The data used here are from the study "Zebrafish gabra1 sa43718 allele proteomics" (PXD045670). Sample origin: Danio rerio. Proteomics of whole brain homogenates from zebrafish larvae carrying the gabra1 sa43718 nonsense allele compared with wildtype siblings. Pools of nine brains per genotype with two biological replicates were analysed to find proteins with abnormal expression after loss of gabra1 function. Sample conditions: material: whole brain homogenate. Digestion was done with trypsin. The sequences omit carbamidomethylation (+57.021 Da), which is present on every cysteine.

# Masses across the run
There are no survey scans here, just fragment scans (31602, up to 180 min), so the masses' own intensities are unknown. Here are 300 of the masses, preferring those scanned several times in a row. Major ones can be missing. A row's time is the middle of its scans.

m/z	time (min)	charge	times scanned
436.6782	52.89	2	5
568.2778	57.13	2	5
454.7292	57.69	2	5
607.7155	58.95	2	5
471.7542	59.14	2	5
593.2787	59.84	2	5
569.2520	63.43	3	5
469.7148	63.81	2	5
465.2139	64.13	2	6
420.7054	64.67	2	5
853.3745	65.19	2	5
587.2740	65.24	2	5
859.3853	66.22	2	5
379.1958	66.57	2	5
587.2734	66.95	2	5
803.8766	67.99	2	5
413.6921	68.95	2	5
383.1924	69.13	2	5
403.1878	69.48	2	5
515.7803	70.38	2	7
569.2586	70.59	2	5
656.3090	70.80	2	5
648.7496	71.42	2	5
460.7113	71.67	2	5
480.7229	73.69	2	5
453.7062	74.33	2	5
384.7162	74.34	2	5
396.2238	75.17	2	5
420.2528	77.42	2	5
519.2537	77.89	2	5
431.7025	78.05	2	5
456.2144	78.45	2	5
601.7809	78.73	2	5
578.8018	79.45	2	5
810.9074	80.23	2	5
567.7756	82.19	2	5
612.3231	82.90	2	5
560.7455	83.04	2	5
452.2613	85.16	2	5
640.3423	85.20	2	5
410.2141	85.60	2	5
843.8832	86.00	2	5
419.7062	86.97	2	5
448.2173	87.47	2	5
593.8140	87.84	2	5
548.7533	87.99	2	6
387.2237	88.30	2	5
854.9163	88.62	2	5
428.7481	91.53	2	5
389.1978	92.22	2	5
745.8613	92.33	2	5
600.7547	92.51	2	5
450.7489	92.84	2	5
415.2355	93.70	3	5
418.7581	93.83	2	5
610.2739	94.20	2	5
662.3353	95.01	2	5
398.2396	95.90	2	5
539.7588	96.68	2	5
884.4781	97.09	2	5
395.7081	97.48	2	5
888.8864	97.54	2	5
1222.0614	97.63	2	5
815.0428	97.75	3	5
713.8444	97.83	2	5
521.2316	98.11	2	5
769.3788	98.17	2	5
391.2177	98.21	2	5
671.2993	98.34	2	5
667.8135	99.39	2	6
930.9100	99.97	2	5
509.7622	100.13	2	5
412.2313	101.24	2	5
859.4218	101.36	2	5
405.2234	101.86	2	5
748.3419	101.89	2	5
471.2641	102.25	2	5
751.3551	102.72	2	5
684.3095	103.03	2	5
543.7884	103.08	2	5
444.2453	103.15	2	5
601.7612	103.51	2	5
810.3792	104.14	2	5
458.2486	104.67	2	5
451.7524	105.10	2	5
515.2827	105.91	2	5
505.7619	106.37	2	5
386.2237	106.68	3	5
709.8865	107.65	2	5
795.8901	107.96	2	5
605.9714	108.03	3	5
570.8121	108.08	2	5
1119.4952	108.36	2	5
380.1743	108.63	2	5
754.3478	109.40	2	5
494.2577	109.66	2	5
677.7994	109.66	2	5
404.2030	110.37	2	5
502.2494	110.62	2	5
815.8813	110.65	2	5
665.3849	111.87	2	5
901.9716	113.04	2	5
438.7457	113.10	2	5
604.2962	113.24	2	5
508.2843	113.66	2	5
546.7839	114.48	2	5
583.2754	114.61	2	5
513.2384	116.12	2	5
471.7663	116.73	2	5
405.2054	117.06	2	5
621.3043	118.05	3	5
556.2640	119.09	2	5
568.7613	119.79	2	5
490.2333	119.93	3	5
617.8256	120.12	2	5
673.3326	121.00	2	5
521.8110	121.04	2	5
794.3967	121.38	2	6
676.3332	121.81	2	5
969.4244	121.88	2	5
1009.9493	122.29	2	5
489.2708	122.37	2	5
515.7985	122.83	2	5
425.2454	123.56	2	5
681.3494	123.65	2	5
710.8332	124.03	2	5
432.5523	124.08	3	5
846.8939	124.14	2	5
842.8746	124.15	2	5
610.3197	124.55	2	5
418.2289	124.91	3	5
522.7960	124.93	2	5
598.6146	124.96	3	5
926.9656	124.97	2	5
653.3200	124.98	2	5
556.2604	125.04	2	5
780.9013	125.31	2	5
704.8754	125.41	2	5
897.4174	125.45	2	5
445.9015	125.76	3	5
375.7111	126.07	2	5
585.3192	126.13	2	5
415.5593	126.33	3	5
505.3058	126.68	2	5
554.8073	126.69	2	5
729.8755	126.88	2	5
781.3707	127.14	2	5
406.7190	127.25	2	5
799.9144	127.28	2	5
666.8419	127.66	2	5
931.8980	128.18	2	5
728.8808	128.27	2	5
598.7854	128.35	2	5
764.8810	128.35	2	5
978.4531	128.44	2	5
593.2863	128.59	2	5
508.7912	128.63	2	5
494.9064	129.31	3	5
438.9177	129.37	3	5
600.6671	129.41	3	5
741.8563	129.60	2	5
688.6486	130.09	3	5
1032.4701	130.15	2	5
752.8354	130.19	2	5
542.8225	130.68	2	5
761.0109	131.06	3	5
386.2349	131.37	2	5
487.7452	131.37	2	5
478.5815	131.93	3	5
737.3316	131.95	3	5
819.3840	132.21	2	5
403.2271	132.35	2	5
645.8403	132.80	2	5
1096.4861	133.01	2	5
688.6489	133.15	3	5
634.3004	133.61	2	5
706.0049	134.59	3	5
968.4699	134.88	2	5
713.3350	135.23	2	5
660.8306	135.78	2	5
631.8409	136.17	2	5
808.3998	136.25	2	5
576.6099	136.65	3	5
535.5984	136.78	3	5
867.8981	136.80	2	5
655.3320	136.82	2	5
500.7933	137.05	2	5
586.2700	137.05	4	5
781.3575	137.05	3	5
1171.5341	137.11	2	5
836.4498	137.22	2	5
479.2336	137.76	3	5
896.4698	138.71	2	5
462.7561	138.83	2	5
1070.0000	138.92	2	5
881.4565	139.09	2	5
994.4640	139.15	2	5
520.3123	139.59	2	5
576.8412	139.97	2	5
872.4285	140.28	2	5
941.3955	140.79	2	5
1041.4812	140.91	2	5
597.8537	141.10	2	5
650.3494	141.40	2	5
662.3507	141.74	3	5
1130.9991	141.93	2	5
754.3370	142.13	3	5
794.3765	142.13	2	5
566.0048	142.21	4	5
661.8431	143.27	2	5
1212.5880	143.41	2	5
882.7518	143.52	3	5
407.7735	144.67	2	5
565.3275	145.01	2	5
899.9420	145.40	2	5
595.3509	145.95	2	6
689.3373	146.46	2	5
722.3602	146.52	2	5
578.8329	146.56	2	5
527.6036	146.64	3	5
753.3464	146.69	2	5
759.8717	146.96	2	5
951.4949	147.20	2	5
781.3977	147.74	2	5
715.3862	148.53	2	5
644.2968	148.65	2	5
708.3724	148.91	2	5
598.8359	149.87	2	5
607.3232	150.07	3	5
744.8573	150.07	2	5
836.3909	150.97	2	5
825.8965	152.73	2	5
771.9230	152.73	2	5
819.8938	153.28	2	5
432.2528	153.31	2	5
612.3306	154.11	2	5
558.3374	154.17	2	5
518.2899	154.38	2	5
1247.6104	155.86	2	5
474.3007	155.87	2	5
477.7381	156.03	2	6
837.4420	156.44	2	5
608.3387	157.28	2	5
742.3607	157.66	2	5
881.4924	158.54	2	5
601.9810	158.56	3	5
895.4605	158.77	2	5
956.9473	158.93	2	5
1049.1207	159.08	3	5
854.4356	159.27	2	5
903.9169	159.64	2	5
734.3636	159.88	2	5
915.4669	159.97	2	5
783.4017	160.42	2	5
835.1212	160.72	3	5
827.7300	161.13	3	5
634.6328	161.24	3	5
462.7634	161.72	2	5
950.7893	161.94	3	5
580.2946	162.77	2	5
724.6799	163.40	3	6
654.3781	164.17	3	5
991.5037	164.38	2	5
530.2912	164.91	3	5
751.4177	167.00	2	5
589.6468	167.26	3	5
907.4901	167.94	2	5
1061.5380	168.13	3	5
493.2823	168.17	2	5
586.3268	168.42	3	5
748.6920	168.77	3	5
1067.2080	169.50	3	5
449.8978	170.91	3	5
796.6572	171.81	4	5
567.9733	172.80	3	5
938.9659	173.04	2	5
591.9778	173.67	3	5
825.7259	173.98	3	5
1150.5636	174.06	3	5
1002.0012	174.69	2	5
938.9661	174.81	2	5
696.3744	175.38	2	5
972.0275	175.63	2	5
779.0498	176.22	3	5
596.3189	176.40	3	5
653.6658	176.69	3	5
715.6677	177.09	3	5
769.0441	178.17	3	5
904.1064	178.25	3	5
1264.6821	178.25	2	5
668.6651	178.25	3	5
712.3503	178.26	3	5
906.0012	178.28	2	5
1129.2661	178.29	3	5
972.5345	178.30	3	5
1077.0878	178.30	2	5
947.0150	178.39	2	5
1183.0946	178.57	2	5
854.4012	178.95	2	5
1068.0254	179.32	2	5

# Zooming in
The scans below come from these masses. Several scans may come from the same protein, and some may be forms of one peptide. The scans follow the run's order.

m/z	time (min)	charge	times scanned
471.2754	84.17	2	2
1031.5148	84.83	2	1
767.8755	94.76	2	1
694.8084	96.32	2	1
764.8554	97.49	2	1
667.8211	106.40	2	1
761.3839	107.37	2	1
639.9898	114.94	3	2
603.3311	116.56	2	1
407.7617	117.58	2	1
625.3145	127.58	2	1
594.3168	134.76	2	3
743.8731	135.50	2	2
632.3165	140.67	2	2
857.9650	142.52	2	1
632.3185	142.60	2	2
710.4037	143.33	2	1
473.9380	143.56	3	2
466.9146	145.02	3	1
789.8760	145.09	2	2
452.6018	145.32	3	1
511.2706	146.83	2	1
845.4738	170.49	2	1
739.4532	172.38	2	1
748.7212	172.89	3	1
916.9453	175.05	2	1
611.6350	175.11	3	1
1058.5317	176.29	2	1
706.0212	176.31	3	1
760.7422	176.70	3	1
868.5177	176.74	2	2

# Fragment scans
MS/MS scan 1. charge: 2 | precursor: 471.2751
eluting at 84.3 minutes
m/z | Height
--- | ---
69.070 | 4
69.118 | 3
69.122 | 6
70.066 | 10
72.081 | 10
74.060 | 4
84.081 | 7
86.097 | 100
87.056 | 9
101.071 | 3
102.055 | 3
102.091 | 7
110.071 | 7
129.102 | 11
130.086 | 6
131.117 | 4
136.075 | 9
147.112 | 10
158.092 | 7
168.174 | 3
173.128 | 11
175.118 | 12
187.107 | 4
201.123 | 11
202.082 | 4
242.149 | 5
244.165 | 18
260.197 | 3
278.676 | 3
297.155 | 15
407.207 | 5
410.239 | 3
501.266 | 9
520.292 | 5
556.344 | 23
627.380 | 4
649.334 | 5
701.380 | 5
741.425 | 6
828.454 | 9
Candidates, best first:
#1 ISNAPAQIK: 99%
Protein: Vitellogenin 2 (vtg2, Q1MTC4)
Interpreted peaks: 70.066 -> immonium P, 84.081 -> immonium K-NH3, 86.097 -> immonium L/I, 87.056 -> immonium N, 101.071 -> immonium Q, 129.102 -> y(1)-H2O, 130.086 -> y(1)-NH3, 147.112 -> y(1), 173.128 -> a(2), 201.123 -> b(2), 202.082 -> internal-SN, 242.149 -> internal-QI, 260.197 -> y(2), 278.676 -> y(5)²⁺, 297.155 -> b(3)-H2O, 410.239 -> internal-PAQI, 556.344 -> y(5), 627.380 -> y(6), 741.425 -> y(7), 828.454 -> y(8)

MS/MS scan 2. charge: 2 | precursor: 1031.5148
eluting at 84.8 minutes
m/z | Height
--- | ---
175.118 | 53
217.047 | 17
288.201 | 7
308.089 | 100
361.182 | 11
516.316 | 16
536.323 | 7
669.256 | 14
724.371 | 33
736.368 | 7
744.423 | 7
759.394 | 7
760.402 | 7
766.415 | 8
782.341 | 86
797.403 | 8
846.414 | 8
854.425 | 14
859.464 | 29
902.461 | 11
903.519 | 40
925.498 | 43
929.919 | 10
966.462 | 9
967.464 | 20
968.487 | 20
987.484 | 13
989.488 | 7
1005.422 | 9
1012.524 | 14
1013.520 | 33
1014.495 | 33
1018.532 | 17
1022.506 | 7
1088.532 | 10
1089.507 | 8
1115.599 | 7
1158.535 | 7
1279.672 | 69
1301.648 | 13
Candidates, best first:
#1 ELIEFVQDDDRLREER: 45%
Protein: Clathrin interactor 1a (clint1a, Q6DRL7), if the peptide is right
Interpreted peaks: 175.118 -> y(1), 859.464 -> b(7), 1022.506 -> parent-H2O²⁺, 1088.532 -> y(8), 1089.507 -> b(9)

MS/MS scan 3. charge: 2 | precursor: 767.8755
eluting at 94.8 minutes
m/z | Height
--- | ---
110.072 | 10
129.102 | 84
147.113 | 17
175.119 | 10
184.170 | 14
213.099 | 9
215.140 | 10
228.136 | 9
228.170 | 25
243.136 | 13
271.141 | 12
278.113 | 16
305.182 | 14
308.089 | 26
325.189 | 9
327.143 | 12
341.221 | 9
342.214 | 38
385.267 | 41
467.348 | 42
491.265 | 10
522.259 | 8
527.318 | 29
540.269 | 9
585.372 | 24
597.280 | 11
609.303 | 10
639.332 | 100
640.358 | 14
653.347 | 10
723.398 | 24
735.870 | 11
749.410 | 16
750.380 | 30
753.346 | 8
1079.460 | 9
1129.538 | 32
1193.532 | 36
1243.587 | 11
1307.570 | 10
Candidates, best first:
#1 VKNPDDLSAETM[+15.9949]AK: 90%
Protein: Protein phosphatase methylesterase 1 (ppme1, Q7ZV37)
Interpreted peaks: 129.102 -> y(1)-H2O, 147.113 -> y(1), 228.170 -> b(2), 325.189 -> b(3)-NH3, 342.214 -> b(3), 597.280 -> y(11)²⁺, 753.346 -> y(7), 1079.460 -> y(10)-NH3, 1129.538 -> y(11)-CH4SO, 1193.532 -> y(11), 1243.587 -> y(12)-CH4SO, 1307.570 -> y(12)

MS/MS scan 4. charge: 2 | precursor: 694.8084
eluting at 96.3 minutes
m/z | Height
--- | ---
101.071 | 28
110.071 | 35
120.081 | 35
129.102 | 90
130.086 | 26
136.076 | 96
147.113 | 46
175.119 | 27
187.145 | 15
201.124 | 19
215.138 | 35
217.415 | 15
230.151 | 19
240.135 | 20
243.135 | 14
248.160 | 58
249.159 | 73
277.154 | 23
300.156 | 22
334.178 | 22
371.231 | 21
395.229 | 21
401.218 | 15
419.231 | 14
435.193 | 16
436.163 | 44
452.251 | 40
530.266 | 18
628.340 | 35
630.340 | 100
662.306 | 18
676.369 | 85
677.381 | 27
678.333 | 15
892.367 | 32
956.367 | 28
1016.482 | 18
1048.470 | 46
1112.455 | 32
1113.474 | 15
Candidates, best first:
#1 YIGVSSDNM[+15.9949]GSSR: 90%
Protein: a variant or close relative of Clathrin interactor 1a (clint1a, Q6DRL7)
Interpreted peaks: 136.076 -> immonium Y, 175.119 -> y(1), 249.159 -> a(2), 277.154 -> b(2), 334.178 -> b(3), 892.367 -> y(9)-CH4SO, 956.367 -> y(9), 1112.455 -> y(11)

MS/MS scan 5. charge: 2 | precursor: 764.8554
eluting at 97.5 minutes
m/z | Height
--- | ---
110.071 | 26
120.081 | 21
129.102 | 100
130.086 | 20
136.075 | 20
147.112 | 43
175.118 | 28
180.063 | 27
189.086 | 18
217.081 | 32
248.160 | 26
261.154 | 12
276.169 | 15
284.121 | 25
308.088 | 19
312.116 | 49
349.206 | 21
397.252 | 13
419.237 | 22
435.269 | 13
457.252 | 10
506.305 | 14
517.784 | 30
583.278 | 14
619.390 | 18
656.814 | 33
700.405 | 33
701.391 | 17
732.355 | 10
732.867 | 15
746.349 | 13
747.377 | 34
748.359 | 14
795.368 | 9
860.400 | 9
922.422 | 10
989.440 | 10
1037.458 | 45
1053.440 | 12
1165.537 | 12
Candidates, best first:
#1 SEFKDDEETVTTK: 99%
Protein: Clathrin interactor 1a (clint1a, Q6DRL7)
Interpreted peaks: 120.081 -> immonium F, 129.102 -> y(1)-H2O, 130.086 -> y(1)-NH3, 147.112 -> y(1), 189.086 -> a(2), 217.081 -> b(2), 248.160 -> y(2), 349.206 -> y(3), 583.278 -> y(10)²⁺, 656.814 -> y(11)²⁺, 922.422 -> y(8), 1037.458 -> y(9), 1165.537 -> y(10)

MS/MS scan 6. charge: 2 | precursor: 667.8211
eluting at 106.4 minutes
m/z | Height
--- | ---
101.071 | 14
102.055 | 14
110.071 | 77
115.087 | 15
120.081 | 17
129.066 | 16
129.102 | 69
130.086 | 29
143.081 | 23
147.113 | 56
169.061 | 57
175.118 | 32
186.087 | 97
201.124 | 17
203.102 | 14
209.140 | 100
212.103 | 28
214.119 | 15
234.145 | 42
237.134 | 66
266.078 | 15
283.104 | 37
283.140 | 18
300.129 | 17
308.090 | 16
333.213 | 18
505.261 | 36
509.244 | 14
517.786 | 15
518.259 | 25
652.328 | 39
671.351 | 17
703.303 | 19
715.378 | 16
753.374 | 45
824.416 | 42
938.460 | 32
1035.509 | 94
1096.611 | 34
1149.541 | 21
Candidates, best first:
#1 GQNPNATFGDVSK: 99%
Protein: a variant or close relative of TOX high mobility group box family member 4-A (tox4a, F1QXS5)
Interpreted peaks: 101.071 -> immonium Q, 120.081 -> immonium F, 129.102 -> y(1)-H2O, 130.086 -> y(1)-NH3, 147.113 -> y(1), 169.061 -> b(2)-NH3, 186.087 -> b(2), 212.103 -> internal-NP, 234.145 -> y(2), 283.104 -> b(3)-NH3, 283.140 -> internal-PNA, 300.129 -> b(3), 333.213 -> y(3), 505.261 -> y(5), 518.259 -> y(10)²⁺, 652.328 -> y(6), 753.374 -> y(7), 824.416 -> y(8), 938.460 -> y(9), 1035.509 -> y(10), 1149.541 -> y(11)

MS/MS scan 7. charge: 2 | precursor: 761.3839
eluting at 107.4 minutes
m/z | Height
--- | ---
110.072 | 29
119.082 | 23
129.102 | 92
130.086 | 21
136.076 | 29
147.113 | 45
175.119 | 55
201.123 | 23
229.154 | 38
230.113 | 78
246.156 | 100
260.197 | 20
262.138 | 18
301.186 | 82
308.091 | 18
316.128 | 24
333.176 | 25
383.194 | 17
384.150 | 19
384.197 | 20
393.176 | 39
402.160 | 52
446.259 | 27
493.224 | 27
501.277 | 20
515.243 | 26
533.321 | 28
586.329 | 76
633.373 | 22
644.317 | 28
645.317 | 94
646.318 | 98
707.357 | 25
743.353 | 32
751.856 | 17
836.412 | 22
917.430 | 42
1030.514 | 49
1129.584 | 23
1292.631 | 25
Candidates, best first:
#1 TQYVISEDPKADR: 99%
Protein: Vitellogenin 2 (vtg2, Q1MTC4)
Interpreted peaks: 136.076 -> immonium Y, 175.119 -> y(1), 230.113 -> b(2), 393.176 -> b(3), 586.329 -> y(5), 917.430 -> y(8), 1030.514 -> y(9), 1129.584 -> y(10)

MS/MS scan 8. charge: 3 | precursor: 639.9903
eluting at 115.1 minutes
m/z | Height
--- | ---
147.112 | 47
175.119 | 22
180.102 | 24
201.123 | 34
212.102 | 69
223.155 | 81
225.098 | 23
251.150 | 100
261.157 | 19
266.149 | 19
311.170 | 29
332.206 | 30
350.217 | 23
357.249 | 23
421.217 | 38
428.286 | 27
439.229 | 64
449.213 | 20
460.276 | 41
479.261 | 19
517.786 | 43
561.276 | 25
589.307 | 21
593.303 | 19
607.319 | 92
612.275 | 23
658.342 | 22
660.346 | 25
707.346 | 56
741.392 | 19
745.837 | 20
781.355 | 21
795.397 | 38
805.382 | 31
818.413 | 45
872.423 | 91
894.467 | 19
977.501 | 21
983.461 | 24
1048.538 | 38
Candidates, best first:
#1 HLVENNVAM[+15.9949]VHDDAPLK: 99%
Protein: Vitellogenin 2 (vtg2, Q1MTC4)
Interpreted peaks: 147.112 -> y(1), 223.155 -> a(2), 251.150 -> b(2), 332.206 -> b(3)-H2O, 350.217 -> b(3), 357.249 -> y(3), 428.286 -> y(4), 439.229 -> b(8)²⁺, 479.261 -> b(4), 593.303 -> b(5), 658.342 -> y(6), 707.346 -> b(6), 745.837 -> b(13)²⁺, 781.355 -> b(14)²⁺, 795.397 -> y(7), 894.467 -> y(8), 977.501 -> y(9)-CH4SO, 1048.538 -> y(10)-CH4SO

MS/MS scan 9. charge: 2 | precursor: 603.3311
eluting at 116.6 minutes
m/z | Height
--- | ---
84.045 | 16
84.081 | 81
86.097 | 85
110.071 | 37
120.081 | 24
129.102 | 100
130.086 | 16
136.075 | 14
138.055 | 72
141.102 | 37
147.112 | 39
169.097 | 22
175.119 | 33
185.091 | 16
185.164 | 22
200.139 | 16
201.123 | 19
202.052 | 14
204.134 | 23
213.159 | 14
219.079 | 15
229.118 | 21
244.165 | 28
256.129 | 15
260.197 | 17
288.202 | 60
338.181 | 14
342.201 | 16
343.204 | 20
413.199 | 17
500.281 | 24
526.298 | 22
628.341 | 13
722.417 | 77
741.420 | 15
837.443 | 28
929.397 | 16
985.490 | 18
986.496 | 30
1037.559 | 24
Candidates, best first:
#1 APSIDPVGPQPK: 99%
Protein: Large ribosomal subunit protein mL43 (mrpl43, Q6DH43)
Interpreted peaks: 84.045 -> immonium Q-NH3, 84.081 -> immonium K-NH3, 86.097 -> immonium L/I, 129.102 -> y(1)-H2O, 130.086 -> y(1)-NH3, 141.102 -> a(2), 147.112 -> y(1), 169.097 -> b(2), 244.165 -> y(2), 256.129 -> b(3), 413.199 -> internal-PSID, 526.298 -> y(5), 722.417 -> y(7), 837.443 -> y(8), 1037.559 -> y(10)
Likely co-fragmented peptide: AM[+15.9949]DEIQPDLR (2+), giving 175.119 -> y(1), 219.079 -> b(2), 288.202 -> y(2), 500.281 -> y(4), 628.341 -> y(5), 741.420 -> y(6), 985.490 -> y(8)

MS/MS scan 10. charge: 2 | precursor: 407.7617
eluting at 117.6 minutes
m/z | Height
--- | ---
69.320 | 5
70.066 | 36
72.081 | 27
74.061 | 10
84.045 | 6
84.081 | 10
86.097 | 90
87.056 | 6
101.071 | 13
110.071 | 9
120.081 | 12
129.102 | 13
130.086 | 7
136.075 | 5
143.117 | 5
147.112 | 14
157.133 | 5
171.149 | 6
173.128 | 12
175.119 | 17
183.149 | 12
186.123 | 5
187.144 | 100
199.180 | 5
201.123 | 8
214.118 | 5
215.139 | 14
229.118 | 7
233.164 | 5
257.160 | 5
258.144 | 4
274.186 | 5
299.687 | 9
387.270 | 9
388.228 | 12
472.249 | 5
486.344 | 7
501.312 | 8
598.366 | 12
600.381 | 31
Candidates, best first:
#1 TLNVIVR: 99%
Protein: Vitellogenin 2 (vtg2, Q1MTC4)
Interpreted peaks: 72.081 -> immonium V, 74.061 -> a(1), 86.097 -> immonium L/I, 87.056 -> immonium N, 175.119 -> y(1), 186.123 -> internal-NV-CO, 187.144 -> a(2), 214.118 -> internal-NV, 215.139 -> b(2), 257.160 -> y(2)-NH3, 274.186 -> y(2), 387.270 -> y(3), 486.344 -> y(4), 600.381 -> y(5)

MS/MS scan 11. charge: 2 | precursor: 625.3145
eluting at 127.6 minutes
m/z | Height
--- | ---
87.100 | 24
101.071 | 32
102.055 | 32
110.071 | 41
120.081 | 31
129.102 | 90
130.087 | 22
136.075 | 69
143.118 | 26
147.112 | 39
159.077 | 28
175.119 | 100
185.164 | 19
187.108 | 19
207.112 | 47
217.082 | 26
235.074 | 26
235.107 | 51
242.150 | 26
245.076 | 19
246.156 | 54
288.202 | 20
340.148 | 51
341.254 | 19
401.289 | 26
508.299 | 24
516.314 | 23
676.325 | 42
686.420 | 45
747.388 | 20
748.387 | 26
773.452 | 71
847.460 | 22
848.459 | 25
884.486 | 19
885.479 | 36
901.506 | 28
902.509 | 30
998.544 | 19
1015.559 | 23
Candidates, best first:
#1 M[+15.9949]SNQSGLDIIR: 99%
Protein: Large ribosomal subunit protein mL43 (mrpl43, Q6DH43)
Interpreted peaks: 101.071 -> immonium Q, 175.119 -> y(1), 235.074 -> b(2), 288.202 -> y(2), 401.289 -> y(3), 516.314 -> y(4), 686.420 -> y(6), 773.452 -> y(7), 884.486 -> y(8)-NH3, 901.506 -> y(8), 902.509 -> y(8) iso1, 1015.559 -> y(9)

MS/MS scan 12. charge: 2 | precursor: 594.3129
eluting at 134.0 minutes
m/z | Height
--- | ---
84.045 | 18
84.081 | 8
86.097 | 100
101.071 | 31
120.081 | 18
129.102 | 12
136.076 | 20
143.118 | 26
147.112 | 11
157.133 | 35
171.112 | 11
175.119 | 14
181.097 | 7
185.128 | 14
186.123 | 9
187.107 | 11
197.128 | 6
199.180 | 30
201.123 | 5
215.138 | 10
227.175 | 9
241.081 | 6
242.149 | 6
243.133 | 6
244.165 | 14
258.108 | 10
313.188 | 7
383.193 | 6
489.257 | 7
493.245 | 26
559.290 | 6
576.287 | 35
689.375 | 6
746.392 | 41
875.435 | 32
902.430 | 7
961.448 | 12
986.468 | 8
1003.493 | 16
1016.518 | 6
Candidates, best first:
#1 ALQEGISWQR: 99%
Protein: Vitellogenin 2 (vtg2, Q1MTC4)
Interpreted peaks: 84.045 -> immonium E-H2O, 86.097 -> immonium L/I, 101.071 -> immonium Q, 143.118 -> internal-GI-CO, 157.133 -> a(2), 171.112 -> internal-GI, 175.119 -> y(1), 185.128 -> b(2), 201.123 -> internal-IS, 242.149 -> internal-LQ, 258.108 -> internal-QE, 313.188 -> b(3), 489.257 -> y(3), 493.245 -> y(8)-H2O²⁺, 576.287 -> y(4), 689.375 -> y(5), 746.392 -> y(6), 875.435 -> y(7), 986.468 -> y(8)-NH3, 1003.493 -> y(8)

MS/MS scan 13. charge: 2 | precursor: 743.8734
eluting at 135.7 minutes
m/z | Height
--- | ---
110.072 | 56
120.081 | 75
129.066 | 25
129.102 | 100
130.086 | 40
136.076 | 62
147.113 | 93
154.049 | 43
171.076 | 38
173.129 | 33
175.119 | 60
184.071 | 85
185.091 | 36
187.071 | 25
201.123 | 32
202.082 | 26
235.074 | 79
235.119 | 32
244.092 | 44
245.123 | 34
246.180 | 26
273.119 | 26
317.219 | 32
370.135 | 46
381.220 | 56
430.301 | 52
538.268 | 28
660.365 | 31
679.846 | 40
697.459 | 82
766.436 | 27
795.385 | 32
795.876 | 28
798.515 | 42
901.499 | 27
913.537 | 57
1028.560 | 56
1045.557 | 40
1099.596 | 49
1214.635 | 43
Candidates, best first:
#1 GSGADADDTPAVLAVK: 99%
Protein: Delta-aminolevulinic acid dehydratase (alad, Q568L9)
Interpreted peaks: 129.066 -> internal-GA, 129.102 -> y(1)-H2O, 130.086 -> y(1)-NH3, 147.113 -> y(1), 184.071 -> b(3)-H2O, 187.071 -> internal-AD, 202.082 -> b(3), 244.092 -> internal-GAD, 245.123 -> a(4), 246.180 -> y(2), 273.119 -> b(4), 317.219 -> y(3), 370.135 -> b(5)-H2O, 430.301 -> y(4), 697.459 -> y(7), 798.515 -> y(8), 913.537 -> y(9), 1028.560 -> y(10), 1099.596 -> y(11), 1214.635 -> y(12)

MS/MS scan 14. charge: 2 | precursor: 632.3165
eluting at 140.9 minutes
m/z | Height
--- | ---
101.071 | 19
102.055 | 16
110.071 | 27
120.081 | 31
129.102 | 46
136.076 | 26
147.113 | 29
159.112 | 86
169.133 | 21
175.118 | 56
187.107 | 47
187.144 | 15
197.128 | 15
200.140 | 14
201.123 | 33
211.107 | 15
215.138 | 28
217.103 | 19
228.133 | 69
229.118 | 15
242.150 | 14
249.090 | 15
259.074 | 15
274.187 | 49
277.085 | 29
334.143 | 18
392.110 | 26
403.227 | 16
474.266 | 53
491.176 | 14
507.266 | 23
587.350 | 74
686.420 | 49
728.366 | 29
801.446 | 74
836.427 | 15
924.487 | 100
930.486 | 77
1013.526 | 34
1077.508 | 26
Candidates, best first:
#1 SVM[+15.9949]EDVIAEVR: 99%
Protein: General transcription factor IIA, 1 (gtf2a1, Q7ZUK2)
Interpreted peaks: 102.055 -> immonium E, 159.112 -> a(2), 175.118 -> y(1), 187.107 -> b(2), 201.123 -> internal-EV-CO, 211.107 -> internal-EV-H2O, 229.118 -> internal-EV, 249.090 -> internal-M[+15.9949]E-CO, 259.074 -> internal-M[+15.9949]E-H2O, 274.187 -> y(2), 277.085 -> internal-M[+15.9949]E, 334.143 -> b(3), 392.110 -> internal-M[+15.9949]ED, 403.227 -> y(3), 474.266 -> y(4), 491.176 -> internal-VM[+15.9949]ED, 587.350 -> y(5), 686.420 -> y(6), 801.446 -> y(7), 930.486 -> y(8), 1013.526 -> y(9)-CH4SO

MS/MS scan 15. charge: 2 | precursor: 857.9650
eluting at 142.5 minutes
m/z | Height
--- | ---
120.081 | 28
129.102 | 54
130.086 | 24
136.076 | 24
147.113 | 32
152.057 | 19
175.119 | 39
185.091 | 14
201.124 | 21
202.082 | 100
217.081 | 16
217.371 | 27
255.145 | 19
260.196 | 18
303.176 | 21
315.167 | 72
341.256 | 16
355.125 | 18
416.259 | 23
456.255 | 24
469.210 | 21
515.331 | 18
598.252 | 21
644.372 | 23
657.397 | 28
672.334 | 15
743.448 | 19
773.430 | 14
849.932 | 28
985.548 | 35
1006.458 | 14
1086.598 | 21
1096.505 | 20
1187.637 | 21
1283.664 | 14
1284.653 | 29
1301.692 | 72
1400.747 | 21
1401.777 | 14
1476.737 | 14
Candidates, best first:
#1 SNLVNTTNQVEVLQR: 90%
Protein: RNA helicase (ddx19b, Q7ZU28)
Interpreted peaks: 175.119 -> y(1), 202.082 -> b(2), 303.176 -> y(2), 315.167 -> b(3), 416.259 -> y(3), 515.331 -> y(4), 644.372 -> y(5), 743.448 -> y(6), 985.548 -> y(8), 1086.598 -> y(9), 1187.637 -> y(10), 1283.664 -> y(11)-H2O, 1284.653 -> y(11)-NH3, 1301.692 -> y(11), 1400.747 -> y(12)

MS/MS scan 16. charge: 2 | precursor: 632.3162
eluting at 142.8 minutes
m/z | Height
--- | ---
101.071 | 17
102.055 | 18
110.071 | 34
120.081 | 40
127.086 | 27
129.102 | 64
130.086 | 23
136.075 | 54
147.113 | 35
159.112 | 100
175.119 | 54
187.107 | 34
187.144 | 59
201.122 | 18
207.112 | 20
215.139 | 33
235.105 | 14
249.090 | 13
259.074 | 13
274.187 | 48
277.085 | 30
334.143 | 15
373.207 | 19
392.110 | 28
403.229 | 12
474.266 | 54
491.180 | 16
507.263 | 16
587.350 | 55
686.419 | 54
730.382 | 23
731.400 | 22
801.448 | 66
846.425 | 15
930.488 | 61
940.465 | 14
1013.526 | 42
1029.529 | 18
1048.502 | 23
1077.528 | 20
The same precursor as scan 14, but 2 min later. Recurring here: that scan's y(1), y(2), y(3), y(4), y(5), y(6), y(7) and y(8).
Candidates, best first:
#1 SVM[+15.9949]EDVIAEVR: 99%
Protein: General transcription factor IIA, 1 (gtf2a1, Q7ZUK2)
Interpreted peaks: 102.055 -> immonium E, 159.112 -> a(2), 175.119 -> y(1), 187.107 -> b(2), 249.090 -> internal-M[+15.9949]E-CO, 259.074 -> internal-M[+15.9949]E-H2O, 274.187 -> y(2), 277.085 -> internal-M[+15.9949]E, 334.143 -> b(3), 392.110 -> internal-M[+15.9949]ED, 403.229 -> y(3), 474.266 -> y(4), 491.180 -> internal-VM[+15.9949]ED, 587.350 -> y(5), 686.419 -> y(6), 801.448 -> y(7), 930.488 -> y(8), 1013.526 -> y(9)-CH4SO, 1077.528 -> y(9)

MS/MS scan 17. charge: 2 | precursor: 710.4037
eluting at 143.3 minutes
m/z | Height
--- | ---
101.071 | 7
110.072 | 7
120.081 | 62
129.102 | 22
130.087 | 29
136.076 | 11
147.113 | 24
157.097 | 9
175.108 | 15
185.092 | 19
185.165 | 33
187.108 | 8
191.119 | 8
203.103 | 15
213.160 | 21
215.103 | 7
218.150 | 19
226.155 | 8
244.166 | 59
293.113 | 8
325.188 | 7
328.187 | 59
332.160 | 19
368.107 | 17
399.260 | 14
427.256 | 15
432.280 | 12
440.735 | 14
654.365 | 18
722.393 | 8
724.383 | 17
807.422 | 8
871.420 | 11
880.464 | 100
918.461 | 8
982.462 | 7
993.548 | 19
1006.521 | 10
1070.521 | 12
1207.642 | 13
Candidates, best first:
#1 VLDVLPETLHQR: 90%
Protein: Fructose-1,6-bisphosphatase isozyme 2 (fbp2, Q68EJ6)
Interpreted peaks: 101.071 -> immonium Q, 110.072 -> immonium H, 185.165 -> a(2), 213.160 -> b(2), 328.187 -> b(3), 399.260 -> a(4), 427.256 -> b(4), 440.735 -> y(7)²⁺, 654.365 -> y(5), 880.464 -> y(7), 993.548 -> y(8), 1207.642 -> y(10)
Likely co-fragmented peptide: TTFAQM[+15.9949]YETIAK (2+), giving 147.113 -> y(1), 203.103 -> b(2), 218.150 -> y(2), 432.280 -> y(4), 724.383 -> y(6), 871.420 -> y(7), 1070.521 -> y(9)

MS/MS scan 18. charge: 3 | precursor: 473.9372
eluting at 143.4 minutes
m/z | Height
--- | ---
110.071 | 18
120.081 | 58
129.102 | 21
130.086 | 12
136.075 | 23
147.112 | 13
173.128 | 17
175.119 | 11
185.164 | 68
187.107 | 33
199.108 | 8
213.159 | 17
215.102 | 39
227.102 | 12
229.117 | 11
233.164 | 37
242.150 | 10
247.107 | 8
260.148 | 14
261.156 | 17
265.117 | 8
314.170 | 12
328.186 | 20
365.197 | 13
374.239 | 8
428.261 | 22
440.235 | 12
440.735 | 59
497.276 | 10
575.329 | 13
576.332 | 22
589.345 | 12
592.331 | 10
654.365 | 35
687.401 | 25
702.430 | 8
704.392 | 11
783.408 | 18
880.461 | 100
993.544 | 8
Same neutral mass as scan 17, in a different charge state and at about the same time. Shared peaks include scan 17's b(2), b(3), y(5), y(7), y(7)²⁺ and y(8).
Candidates, best first:
#1 VLDVLPETLHQR: 99%
Protein: Fructose-1,6-bisphosphatase isozyme 2 (fbp2, Q68EJ6)
Interpreted peaks: 110.071 -> immonium H, 175.119 -> y(1), 185.164 -> a(2), 187.107 -> internal-DV-CO, 199.108 -> internal-PE-CO, 213.159 -> b(2), 215.102 -> internal-DV, 227.102 -> internal-PE, 229.117 -> internal-LD, 328.186 -> b(3), 440.235 -> y(3), 440.735 -> y(7)²⁺, 497.276 -> y(8)²⁺, 654.365 -> y(5), 783.408 -> y(6), 880.461 -> y(7), 993.544 -> y(8)

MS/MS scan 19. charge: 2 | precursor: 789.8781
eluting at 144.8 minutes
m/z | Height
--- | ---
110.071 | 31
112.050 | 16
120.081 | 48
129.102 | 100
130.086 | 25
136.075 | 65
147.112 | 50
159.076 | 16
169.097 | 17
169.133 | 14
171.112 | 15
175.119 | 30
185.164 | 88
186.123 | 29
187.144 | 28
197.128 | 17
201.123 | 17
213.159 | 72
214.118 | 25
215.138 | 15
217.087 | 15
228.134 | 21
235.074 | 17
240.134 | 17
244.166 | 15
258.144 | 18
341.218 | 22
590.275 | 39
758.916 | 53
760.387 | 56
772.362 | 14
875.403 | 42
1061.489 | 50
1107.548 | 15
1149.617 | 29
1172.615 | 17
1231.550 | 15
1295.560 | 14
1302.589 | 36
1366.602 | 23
Candidates, best first:
#1 IVASM[+15.9949]WDGLGEEQK: 99%
Protein: a variant or close relative of TOX high mobility group box family member 4-A (tox4a, F1QXS5)
Interpreted peaks: 129.102 -> y(1)-H2O, 130.086 -> y(1)-NH3, 147.112 -> y(1), 185.164 -> a(2), 213.159 -> b(2), 228.134 -> internal-GLG, 258.144 -> y(2)-NH3, 590.275 -> y(5), 760.387 -> y(7), 875.403 -> y(8), 1061.489 -> y(9), 1231.550 -> y(11)-CH4SO, 1295.560 -> y(11), 1302.589 -> y(12)-CH4SO, 1366.602 -> y(12)

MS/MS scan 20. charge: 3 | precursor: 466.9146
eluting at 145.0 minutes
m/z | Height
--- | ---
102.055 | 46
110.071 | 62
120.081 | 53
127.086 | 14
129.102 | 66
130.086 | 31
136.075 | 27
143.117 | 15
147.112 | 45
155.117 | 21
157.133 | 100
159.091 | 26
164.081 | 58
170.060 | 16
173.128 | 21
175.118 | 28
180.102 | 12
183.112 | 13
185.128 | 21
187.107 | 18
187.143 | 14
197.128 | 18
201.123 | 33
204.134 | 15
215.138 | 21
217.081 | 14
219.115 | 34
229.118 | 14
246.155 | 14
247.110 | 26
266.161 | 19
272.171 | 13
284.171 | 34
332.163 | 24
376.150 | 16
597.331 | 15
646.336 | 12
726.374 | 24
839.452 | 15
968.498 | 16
Candidates, best first:
#1 AIM[+15.9949]VEIEEALHK: 99%
Protein: 26S proteasome non-ATPase regulatory subunit 9 (psmd9, F1R7L1)
Interpreted peaks: 102.055 -> immonium E, 110.071 -> immonium H, 129.102 -> y(1)-H2O, 130.086 -> y(1)-NH3, 147.112 -> y(1), 157.133 -> a(2), 185.128 -> b(2), 266.161 -> y(2)-H2O, 284.171 -> y(2), 332.163 -> b(3), 376.150 -> internal-M[+15.9949]VE, 597.331 -> y(5), 726.374 -> y(6), 839.452 -> y(7), 968.498 -> y(8)

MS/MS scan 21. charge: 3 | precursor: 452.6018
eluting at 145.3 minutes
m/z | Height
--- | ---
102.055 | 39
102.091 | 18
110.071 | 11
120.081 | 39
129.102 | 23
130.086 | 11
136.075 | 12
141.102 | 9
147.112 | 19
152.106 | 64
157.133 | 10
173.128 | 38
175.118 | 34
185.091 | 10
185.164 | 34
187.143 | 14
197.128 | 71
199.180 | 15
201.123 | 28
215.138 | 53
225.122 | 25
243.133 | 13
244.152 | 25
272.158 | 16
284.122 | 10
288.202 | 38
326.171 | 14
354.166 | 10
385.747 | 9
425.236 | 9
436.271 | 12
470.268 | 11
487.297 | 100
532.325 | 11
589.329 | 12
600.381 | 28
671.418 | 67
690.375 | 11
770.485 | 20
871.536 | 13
Candidates, best first:
#1 ELELTVALPSKR: 99%
Protein: Vitellogenin 2 (vtg2, Q1MTC4)
Interpreted peaks: 102.055 -> a(1), 173.128 -> internal-TV-CO, 175.118 -> y(1), 185.091 -> internal-PS, 201.123 -> internal-TV, 215.138 -> a(2), 225.122 -> b(2)-H2O, 243.133 -> b(2), 244.152 -> y(4)²⁺, 272.158 -> internal-TVA, 354.166 -> b(3)-H2O, 385.747 -> y(7)²⁺, 436.271 -> y(8)²⁺, 470.268 -> y(4)-NH3, 487.297 -> y(4), 600.381 -> y(5), 671.418 -> y(6), 770.485 -> y(7), 871.536 -> y(8)

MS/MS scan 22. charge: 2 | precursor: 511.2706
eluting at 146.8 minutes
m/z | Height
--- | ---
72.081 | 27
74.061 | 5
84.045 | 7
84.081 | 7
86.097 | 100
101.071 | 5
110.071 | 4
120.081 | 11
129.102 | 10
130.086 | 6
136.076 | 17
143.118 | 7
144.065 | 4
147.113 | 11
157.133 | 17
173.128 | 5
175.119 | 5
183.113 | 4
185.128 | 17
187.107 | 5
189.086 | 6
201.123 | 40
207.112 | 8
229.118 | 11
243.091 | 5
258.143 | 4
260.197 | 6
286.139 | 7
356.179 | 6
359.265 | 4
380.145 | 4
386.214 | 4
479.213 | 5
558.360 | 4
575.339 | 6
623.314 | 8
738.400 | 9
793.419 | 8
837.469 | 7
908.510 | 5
Candidates, best first:
#1 DLGLSFNQK: 99%
Protein: Non-selective voltage-gated ion channel VDAC3 (zgc:56235, Q7ZV39)
Interpreted peaks: 84.045 -> immonium Q-NH3, 84.081 -> immonium K-NH3, 86.097 -> immonium L/I, 101.071 -> immonium Q, 120.081 -> immonium F, 129.102 -> y(1)-H2O, 130.086 -> y(1)-NH3, 147.113 -> y(1), 201.123 -> a(2), 229.118 -> b(2), 258.143 -> a(3), 286.139 -> b(3), 623.314 -> y(5), 793.419 -> y(7)
Likely co-fragmented peptide: IAVYTDVLK (2+), giving 185.128 -> b(2), 260.197 -> y(2), 359.265 -> y(3), 575.339 -> y(5), 738.400 -> y(6), 837.469 -> y(7), 908.510 -> y(8)

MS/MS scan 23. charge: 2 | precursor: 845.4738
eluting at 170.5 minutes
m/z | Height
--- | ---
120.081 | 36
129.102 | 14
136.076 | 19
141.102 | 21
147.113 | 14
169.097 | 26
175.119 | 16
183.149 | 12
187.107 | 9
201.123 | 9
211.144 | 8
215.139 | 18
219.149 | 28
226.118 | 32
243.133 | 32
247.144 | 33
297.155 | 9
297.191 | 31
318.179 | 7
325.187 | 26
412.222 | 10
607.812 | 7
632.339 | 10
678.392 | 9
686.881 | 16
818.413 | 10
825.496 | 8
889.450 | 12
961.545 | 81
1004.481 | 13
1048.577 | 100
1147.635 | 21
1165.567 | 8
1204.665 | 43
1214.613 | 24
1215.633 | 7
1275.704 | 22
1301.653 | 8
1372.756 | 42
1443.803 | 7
Candidates, best first:
#1 VFAPAGVSPSVLNLYR: 99%
Protein: Vitellogenin 2 (vtg2, Q1MTC4)
Interpreted peaks: 120.081 -> immonium F, 136.076 -> immonium Y, 141.102 -> internal-AP-CO, 169.097 -> internal-AP, 175.119 -> y(1), 187.107 -> internal-VS, 219.149 -> a(2), 226.118 -> internal-PAG, 247.144 -> b(2), 297.155 -> internal-APAG, 318.179 -> b(3), 325.187 -> internal-PAGV, 678.392 -> y(5), 686.881 -> y(13)²⁺, 961.545 -> y(8), 1048.577 -> y(9), 1147.635 -> y(10), 1204.665 -> y(11), 1275.704 -> y(12), 1372.756 -> y(13), 1443.803 -> y(14)
Likely co-fragmented peptide: IEFSPLDAWNSGVQK (2+), giving 147.113 -> y(1), 243.133 -> b(2), 632.339 -> y(6), 818.413 -> y(7), 889.450 -> y(8), 1004.481 -> y(9), 1214.613 -> y(11), 1301.653 -> y(12)

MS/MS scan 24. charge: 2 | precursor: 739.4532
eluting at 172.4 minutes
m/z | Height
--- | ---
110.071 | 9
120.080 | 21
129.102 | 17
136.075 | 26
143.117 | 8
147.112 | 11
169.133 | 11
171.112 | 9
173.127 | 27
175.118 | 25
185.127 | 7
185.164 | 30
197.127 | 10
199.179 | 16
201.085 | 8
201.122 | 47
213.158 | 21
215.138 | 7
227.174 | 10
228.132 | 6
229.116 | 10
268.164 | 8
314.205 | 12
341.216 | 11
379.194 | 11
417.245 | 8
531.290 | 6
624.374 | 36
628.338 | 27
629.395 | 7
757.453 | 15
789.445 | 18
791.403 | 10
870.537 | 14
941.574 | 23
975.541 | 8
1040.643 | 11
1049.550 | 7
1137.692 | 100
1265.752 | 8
Candidates, best first:
#1 LVQPVALQLVLER: 90%
Protein: Vitellogenin 2 (vtg2, Q1MTC4)
Interpreted peaks: 143.117 -> internal-VA-CO, 169.133 -> internal-PV-CO, 171.112 -> internal-VA, 175.118 -> y(1), 185.127 -> internal-AL, 185.164 -> a(2), 197.127 -> internal-PV, 213.158 -> b(2), 228.132 -> internal-VQ, 268.164 -> internal-PVA, 341.216 -> b(3), 417.245 -> y(3), 624.374 -> y(11)-H2O²⁺, 629.395 -> y(5), 757.453 -> y(6), 870.537 -> y(7), 941.574 -> y(8), 1040.643 -> y(9), 1137.692 -> y(10), 1265.752 -> y(11)

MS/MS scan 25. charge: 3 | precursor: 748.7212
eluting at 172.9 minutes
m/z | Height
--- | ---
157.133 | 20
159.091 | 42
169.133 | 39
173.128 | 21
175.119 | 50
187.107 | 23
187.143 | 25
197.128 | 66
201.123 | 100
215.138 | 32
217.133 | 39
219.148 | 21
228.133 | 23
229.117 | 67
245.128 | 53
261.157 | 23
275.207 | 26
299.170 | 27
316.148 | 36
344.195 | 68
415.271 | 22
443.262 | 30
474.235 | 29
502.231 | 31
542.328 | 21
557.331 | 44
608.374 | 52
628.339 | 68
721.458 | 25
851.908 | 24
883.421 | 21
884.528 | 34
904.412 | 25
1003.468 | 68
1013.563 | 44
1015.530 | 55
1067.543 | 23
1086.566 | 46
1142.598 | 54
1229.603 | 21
Candidates, best first:
#1 VPFVVGSSDDVEEYLSFVKK: 99%
Protein: Fructose-1,6-bisphosphatase isozyme 2 (fbp2, Q68EJ6)
Interpreted peaks: 169.133 -> a(2), 197.128 -> b(2), 275.207 -> y(2), 344.195 -> b(3), 415.271 -> a(4), 443.262 -> b(4), 542.328 -> b(5), 608.374 -> y(5), 721.458 -> y(6), 851.908 -> y(15)²⁺, 884.528 -> y(7), 1003.468 -> b(10), 1013.563 -> y(8), 1142.598 -> y(9)

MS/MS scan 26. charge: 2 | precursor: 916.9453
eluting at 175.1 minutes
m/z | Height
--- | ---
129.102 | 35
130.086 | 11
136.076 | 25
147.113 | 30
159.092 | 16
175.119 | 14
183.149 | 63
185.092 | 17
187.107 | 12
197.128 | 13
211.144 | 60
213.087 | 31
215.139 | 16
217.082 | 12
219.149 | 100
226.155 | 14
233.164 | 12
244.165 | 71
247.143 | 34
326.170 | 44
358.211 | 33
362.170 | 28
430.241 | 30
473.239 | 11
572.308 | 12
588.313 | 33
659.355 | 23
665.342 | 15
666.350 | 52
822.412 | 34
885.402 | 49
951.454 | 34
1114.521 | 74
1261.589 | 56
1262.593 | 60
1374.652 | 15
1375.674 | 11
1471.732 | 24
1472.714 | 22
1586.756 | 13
Candidates, best first:
#1 FVDPLFYEYAGTWPK: 99%
Protein: Vitellogenin 2 (vtg2, Q1MTC4)
Interpreted peaks: 129.102 -> y(1)-H2O, 130.086 -> y(1)-NH3, 136.076 -> immonium Y, 147.113 -> y(1), 159.092 -> immonium W, 183.149 -> internal-PL-CO, 185.092 -> internal-DP-CO, 211.144 -> internal-PL, 213.087 -> internal-DP, 219.149 -> a(2), 226.155 -> y(2)-H2O, 244.165 -> y(2), 247.143 -> b(2), 326.170 -> internal-DPL, 358.211 -> internal-PLF, 362.170 -> b(3), 430.241 -> y(3), 473.239 -> internal-DPLF, 572.308 -> b(5), 588.313 -> y(5), 659.355 -> y(6), 822.412 -> y(7), 951.454 -> y(8), 1114.521 -> y(9), 1261.589 -> y(10), 1262.593 -> y(10) iso1, 1471.732 -> y(12), 1586.756 -> y(13)

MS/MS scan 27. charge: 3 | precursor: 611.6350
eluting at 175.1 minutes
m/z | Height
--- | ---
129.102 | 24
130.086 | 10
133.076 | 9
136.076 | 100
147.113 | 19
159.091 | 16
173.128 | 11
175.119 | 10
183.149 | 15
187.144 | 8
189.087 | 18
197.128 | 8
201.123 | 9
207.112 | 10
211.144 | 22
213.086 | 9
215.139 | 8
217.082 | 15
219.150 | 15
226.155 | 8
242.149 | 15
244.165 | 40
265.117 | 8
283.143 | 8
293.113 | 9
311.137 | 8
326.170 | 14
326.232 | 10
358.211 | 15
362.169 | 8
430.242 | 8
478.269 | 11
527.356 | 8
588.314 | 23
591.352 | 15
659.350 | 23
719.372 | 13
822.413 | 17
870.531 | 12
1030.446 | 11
Same neutral mass as scan 26, in a different charge state and at about the same time. Recurring here: that scan's b(3), y(1), y(2), y(3), y(5), y(6) and y(7).
Candidates, best first:
#1 FVDPLFYEYAGTWPK: 99%
Protein: Vitellogenin 2 (vtg2, Q1MTC4)
Interpreted peaks: 129.102 -> y(1)-H2O, 130.086 -> y(1)-NH3, 136.076 -> immonium Y, 147.113 -> y(1), 159.091 -> immonium W, 183.149 -> internal-PL-CO, 207.112 -> y(3)-NH3²⁺, 211.144 -> internal-PL, 213.086 -> internal-DP, 219.150 -> a(2), 226.155 -> y(2)-H2O, 244.165 -> y(2), 265.117 -> internal-YE-CO, 283.143 -> internal-FY-CO, 293.113 -> internal-YE, 311.137 -> internal-FY, 326.170 -> internal-DPL, 358.211 -> internal-PLF, 362.169 -> b(3), 430.242 -> y(3), 588.314 -> y(5), 659.350 -> y(6), 719.372 -> b(6), 822.413 -> y(7)

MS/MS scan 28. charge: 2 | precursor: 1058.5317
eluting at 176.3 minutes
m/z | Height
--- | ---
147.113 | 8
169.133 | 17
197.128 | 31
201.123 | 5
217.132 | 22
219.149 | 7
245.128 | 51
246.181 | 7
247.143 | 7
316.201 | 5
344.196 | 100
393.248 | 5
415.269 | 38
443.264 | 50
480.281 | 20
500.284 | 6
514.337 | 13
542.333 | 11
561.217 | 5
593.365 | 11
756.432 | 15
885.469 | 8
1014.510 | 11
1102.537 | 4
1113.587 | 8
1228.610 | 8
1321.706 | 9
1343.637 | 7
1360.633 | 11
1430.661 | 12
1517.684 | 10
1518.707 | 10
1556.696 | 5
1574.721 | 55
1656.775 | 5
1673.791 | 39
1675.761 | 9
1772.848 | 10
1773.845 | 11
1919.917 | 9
Relative to scan 25, this peptide measures about 128.09 Da lighter. Shared peaks include that scan's b(2), b(3), b(4) and b(5). Moved by the same mass: scan 25's y(2) to 147.113 (y(1) here), y(5) to 480.281 (y(4) here), y(6) to 593.365 (y(5) here), y(7) to 756.432 (y(6) here), y(8) to 885.469 (y(7) here).
Candidates, best first:
#1 VPFVVGSSDDVEEYLSFVK: 99%
Protein: Fructose-1,6-bisphosphatase isozyme 2 (fbp2, Q68EJ6)
Interpreted peaks: 147.113 -> y(1), 169.133 -> a(2), 197.128 -> b(2), 201.123 -> internal-LS, 217.132 -> internal-PF-CO, 219.149 -> internal-FV-CO, 245.128 -> internal-PF, 246.181 -> y(2), 247.143 -> internal-FV, 316.201 -> a(3), 344.196 -> b(3), 393.248 -> y(3), 415.269 -> a(4), 443.264 -> b(4), 480.281 -> y(4), 500.284 -> internal-PFVVG, 514.337 -> a(5), 542.333 -> b(5), 593.365 -> y(5), 756.432 -> y(6), 885.469 -> y(7), 1014.510 -> y(8), 1102.537 -> b(11), 1113.587 -> y(9), 1228.610 -> y(10), 1343.637 -> y(11), 1360.633 -> b(13), 1430.661 -> y(12), 1517.684 -> y(13), 1556.696 -> y(14)-H2O, 1574.721 -> y(14), 1656.775 -> y(15)-NH3, 1673.791 -> y(15), 1772.848 -> y(16), 1773.845 -> y(16) iso1, 1919.917 -> y(17)

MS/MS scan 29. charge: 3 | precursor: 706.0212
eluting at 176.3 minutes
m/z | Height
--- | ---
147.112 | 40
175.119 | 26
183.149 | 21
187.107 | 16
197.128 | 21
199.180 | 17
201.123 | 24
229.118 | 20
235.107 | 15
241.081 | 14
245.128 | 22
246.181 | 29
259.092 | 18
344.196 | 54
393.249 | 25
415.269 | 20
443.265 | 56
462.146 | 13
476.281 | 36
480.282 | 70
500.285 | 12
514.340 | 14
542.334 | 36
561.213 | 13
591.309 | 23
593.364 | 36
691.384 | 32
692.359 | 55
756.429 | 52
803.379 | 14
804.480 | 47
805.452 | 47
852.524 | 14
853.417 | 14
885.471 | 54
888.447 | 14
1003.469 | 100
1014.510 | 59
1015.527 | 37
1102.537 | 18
Same neutral mass as scan 28, in a different charge state and at about the same time. Shared peaks include that scan's y(1), y(2), y(3), y(4), y(5), y(6), y(7) and y(8).
Candidates, best first:
#1 VPFVVGSSDDVEEYLSFVK: 98%
Protein: Fructose-1,6-bisphosphatase isozyme 2 (fbp2, Q68EJ6)
Interpreted peaks: 147.112 -> y(1), 197.128 -> b(2), 201.123 -> internal-LS, 229.118 -> internal-VE, 235.107 -> internal-SF, 241.081 -> internal-EE-H2O, 245.128 -> internal-PF, 246.181 -> y(2), 259.092 -> internal-EE, 344.196 -> b(3), 393.249 -> y(3), 415.269 -> a(4), 443.265 -> b(4), 480.282 -> y(4), 500.285 -> internal-PFVVG, 514.340 -> a(5), 542.334 -> b(5), 593.364 -> y(5), 756.429 -> y(6), 885.471 -> y(7), 888.447 -> b(9), 1003.469 -> b(10), 1014.510 -> y(8), 1102.537 -> b(11)

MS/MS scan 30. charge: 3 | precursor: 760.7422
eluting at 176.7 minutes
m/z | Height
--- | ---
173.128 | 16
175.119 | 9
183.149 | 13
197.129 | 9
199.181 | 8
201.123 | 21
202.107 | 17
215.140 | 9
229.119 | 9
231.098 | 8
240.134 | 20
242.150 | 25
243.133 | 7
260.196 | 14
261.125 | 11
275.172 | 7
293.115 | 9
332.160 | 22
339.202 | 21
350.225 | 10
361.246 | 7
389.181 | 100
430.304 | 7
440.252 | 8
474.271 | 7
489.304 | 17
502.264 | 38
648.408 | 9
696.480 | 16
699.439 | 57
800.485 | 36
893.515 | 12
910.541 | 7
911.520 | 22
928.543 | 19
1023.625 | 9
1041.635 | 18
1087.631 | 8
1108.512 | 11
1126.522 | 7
Candidates, best first:
#1 GSLQYEFATEILQTPIQLTK: 90%
Protein: Vitellogenin 2 (vtg2, Q1MTC4)
Interpreted peaks: 240.134 -> b(3)-H2O, 339.202 -> internal-PIQ, 350.225 -> y(6)²⁺, 361.246 -> y(3), 440.252 -> internal-LQTP, 489.304 -> y(4), 699.439 -> y(6), 800.485 -> y(7), 910.541 -> y(8)-H2O, 911.520 -> y(8)-NH3, 928.543 -> y(8), 1023.625 -> y(9)-H2O, 1041.635 -> y(9), 1108.512 -> b(10)-H2O, 1126.522 -> b(10)

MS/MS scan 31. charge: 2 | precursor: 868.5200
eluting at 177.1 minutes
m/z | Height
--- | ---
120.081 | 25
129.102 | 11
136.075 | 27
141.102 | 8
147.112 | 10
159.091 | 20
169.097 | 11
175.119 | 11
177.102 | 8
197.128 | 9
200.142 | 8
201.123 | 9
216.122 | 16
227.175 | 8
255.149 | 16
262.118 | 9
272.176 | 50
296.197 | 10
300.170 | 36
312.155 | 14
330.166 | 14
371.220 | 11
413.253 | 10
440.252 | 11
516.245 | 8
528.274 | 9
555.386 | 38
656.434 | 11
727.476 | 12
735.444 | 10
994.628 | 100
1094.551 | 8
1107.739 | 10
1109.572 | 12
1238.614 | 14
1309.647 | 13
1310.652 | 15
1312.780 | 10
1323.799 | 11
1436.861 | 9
Candidates, best first:
#1 WLLDTLPAVATPVVLK: 99%
Protein: Vitellogenin 2 (vtg2, Q1MTC4)
Interpreted peaks: 129.102 -> y(1)-H2O, 141.102 -> internal-PA-CO, 147.112 -> y(1), 159.091 -> immonium W, 169.097 -> internal-PA, 197.128 -> internal-PV, 227.175 -> internal-LL, 272.176 -> a(2), 296.197 -> internal-PVV, 300.170 -> b(2), 312.155 -> internal-LDT-H2O, 330.166 -> internal-LDT, 413.253 -> b(3), 440.252 -> internal-PAVAT, 528.274 -> b(4), 555.386 -> y(5), 656.434 -> y(6), 727.476 -> y(7), 994.628 -> y(10), 1323.799 -> y(13), 1436.861 -> y(14)

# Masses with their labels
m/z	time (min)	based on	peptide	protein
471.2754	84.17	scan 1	ISNAPAQIK	vtg2
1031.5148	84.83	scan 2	ELIEFVQDDDRLREER (only a guess)	clint1a, if the peptide is right
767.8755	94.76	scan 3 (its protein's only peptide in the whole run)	VKNPDDLSAETM[+15.9949]AK	ppme1 (rests on one peptide)
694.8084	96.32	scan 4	YIGVSSDNM[+15.9949]GSSR	a variant or close relative of clint1a
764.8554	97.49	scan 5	SEFKDDEETVTTK	clint1a
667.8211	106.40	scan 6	GQNPNATFGDVSK	a variant or close relative of tox4a
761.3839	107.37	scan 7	TQYVISEDPKADR	vtg2
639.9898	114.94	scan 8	HLVENNVAM[+15.9949]VHDDAPLK	vtg2
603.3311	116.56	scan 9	APSIDPVGPQPK	mrpl43
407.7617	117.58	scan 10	TLNVIVR	vtg2
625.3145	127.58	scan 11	M[+15.9949]SNQSGLDIIR	mrpl43
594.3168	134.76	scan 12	ALQEGISWQR	vtg2
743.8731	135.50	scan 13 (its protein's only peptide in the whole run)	GSGADADDTPAVLAVK	alad (rests on one peptide)
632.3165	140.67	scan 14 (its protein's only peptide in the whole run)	SVM[+15.9949]EDVIAEVR	gtf2a1 (rests on one peptide)
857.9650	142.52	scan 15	SNLVNTTNQVEVLQR	ddx19b
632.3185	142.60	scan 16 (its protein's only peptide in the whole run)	SVM[+15.9949]EDVIAEVR	gtf2a1 (rests on one peptide)
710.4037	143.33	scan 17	VLDVLPETLHQR	fbp2
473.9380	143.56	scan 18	VLDVLPETLHQR	fbp2
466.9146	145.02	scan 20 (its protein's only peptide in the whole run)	AIM[+15.9949]VEIEEALHK	psmd9 (rests on one peptide)
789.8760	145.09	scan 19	IVASM[+15.9949]WDGLGEEQK	a variant or close relative of tox4a
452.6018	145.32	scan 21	ELELTVALPSKR	vtg2
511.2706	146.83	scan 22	DLGLSFNQK	Non-selective voltage-gated ion channel VDAC3 (Q7ZV39)
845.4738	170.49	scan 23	VFAPAGVSPSVLNLYR	vtg2
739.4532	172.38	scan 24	LVQPVALQLVLER	vtg2
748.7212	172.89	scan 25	VPFVVGSSDDVEEYLSFVKK	fbp2
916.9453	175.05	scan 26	FVDPLFYEYAGTWPK	vtg2
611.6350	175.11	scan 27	FVDPLFYEYAGTWPK	vtg2
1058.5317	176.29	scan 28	VPFVVGSSDDVEEYLSFVK	fbp2
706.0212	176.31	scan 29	VPFVVGSSDDVEEYLSFVK	fbp2
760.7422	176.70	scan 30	GSLQYEFATEILQTPIQLTK	vtg2
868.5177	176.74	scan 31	WLLDTLPAVATPVVLK	vtg2

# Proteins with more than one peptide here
- Scans 1, 7, 8, 10, 12, 21, 23, 24, 26, 27, 30 and 31: 11 peptides of Vitellogenin 2 (vtg2, Q1MTC4). These scans cover residues 72-86, 119-134, 164-176, 283-311, 316-332, 364-379, 532-544, 770-779 and 1299-1317 of its 1631 residues.
- Scans 4 and 5: 2 peptides of Clathrin interactor 1a (clint1a, Q6DRL7) or of its close relatives. Scan 2 may belong here too.
- Scans 6 and 19: 2 peptides of TOX high mobility group box family member 4-A (tox4a, F1QXS5) or of its close relatives.
- Scans 9 and 11: 2 peptides of Large ribosomal subunit protein mL43 (mrpl43, Q6DH43). These scans cover residues 104-114 and 137-148 of its 148 residues.
- Scans 17, 18, 25, 28 and 29: 3 peptides of Fructose-1,6-bisphosphatase isozyme 2 (fbp2, Q68EJ6). These scans cover residues 304-335 of its 338 residues.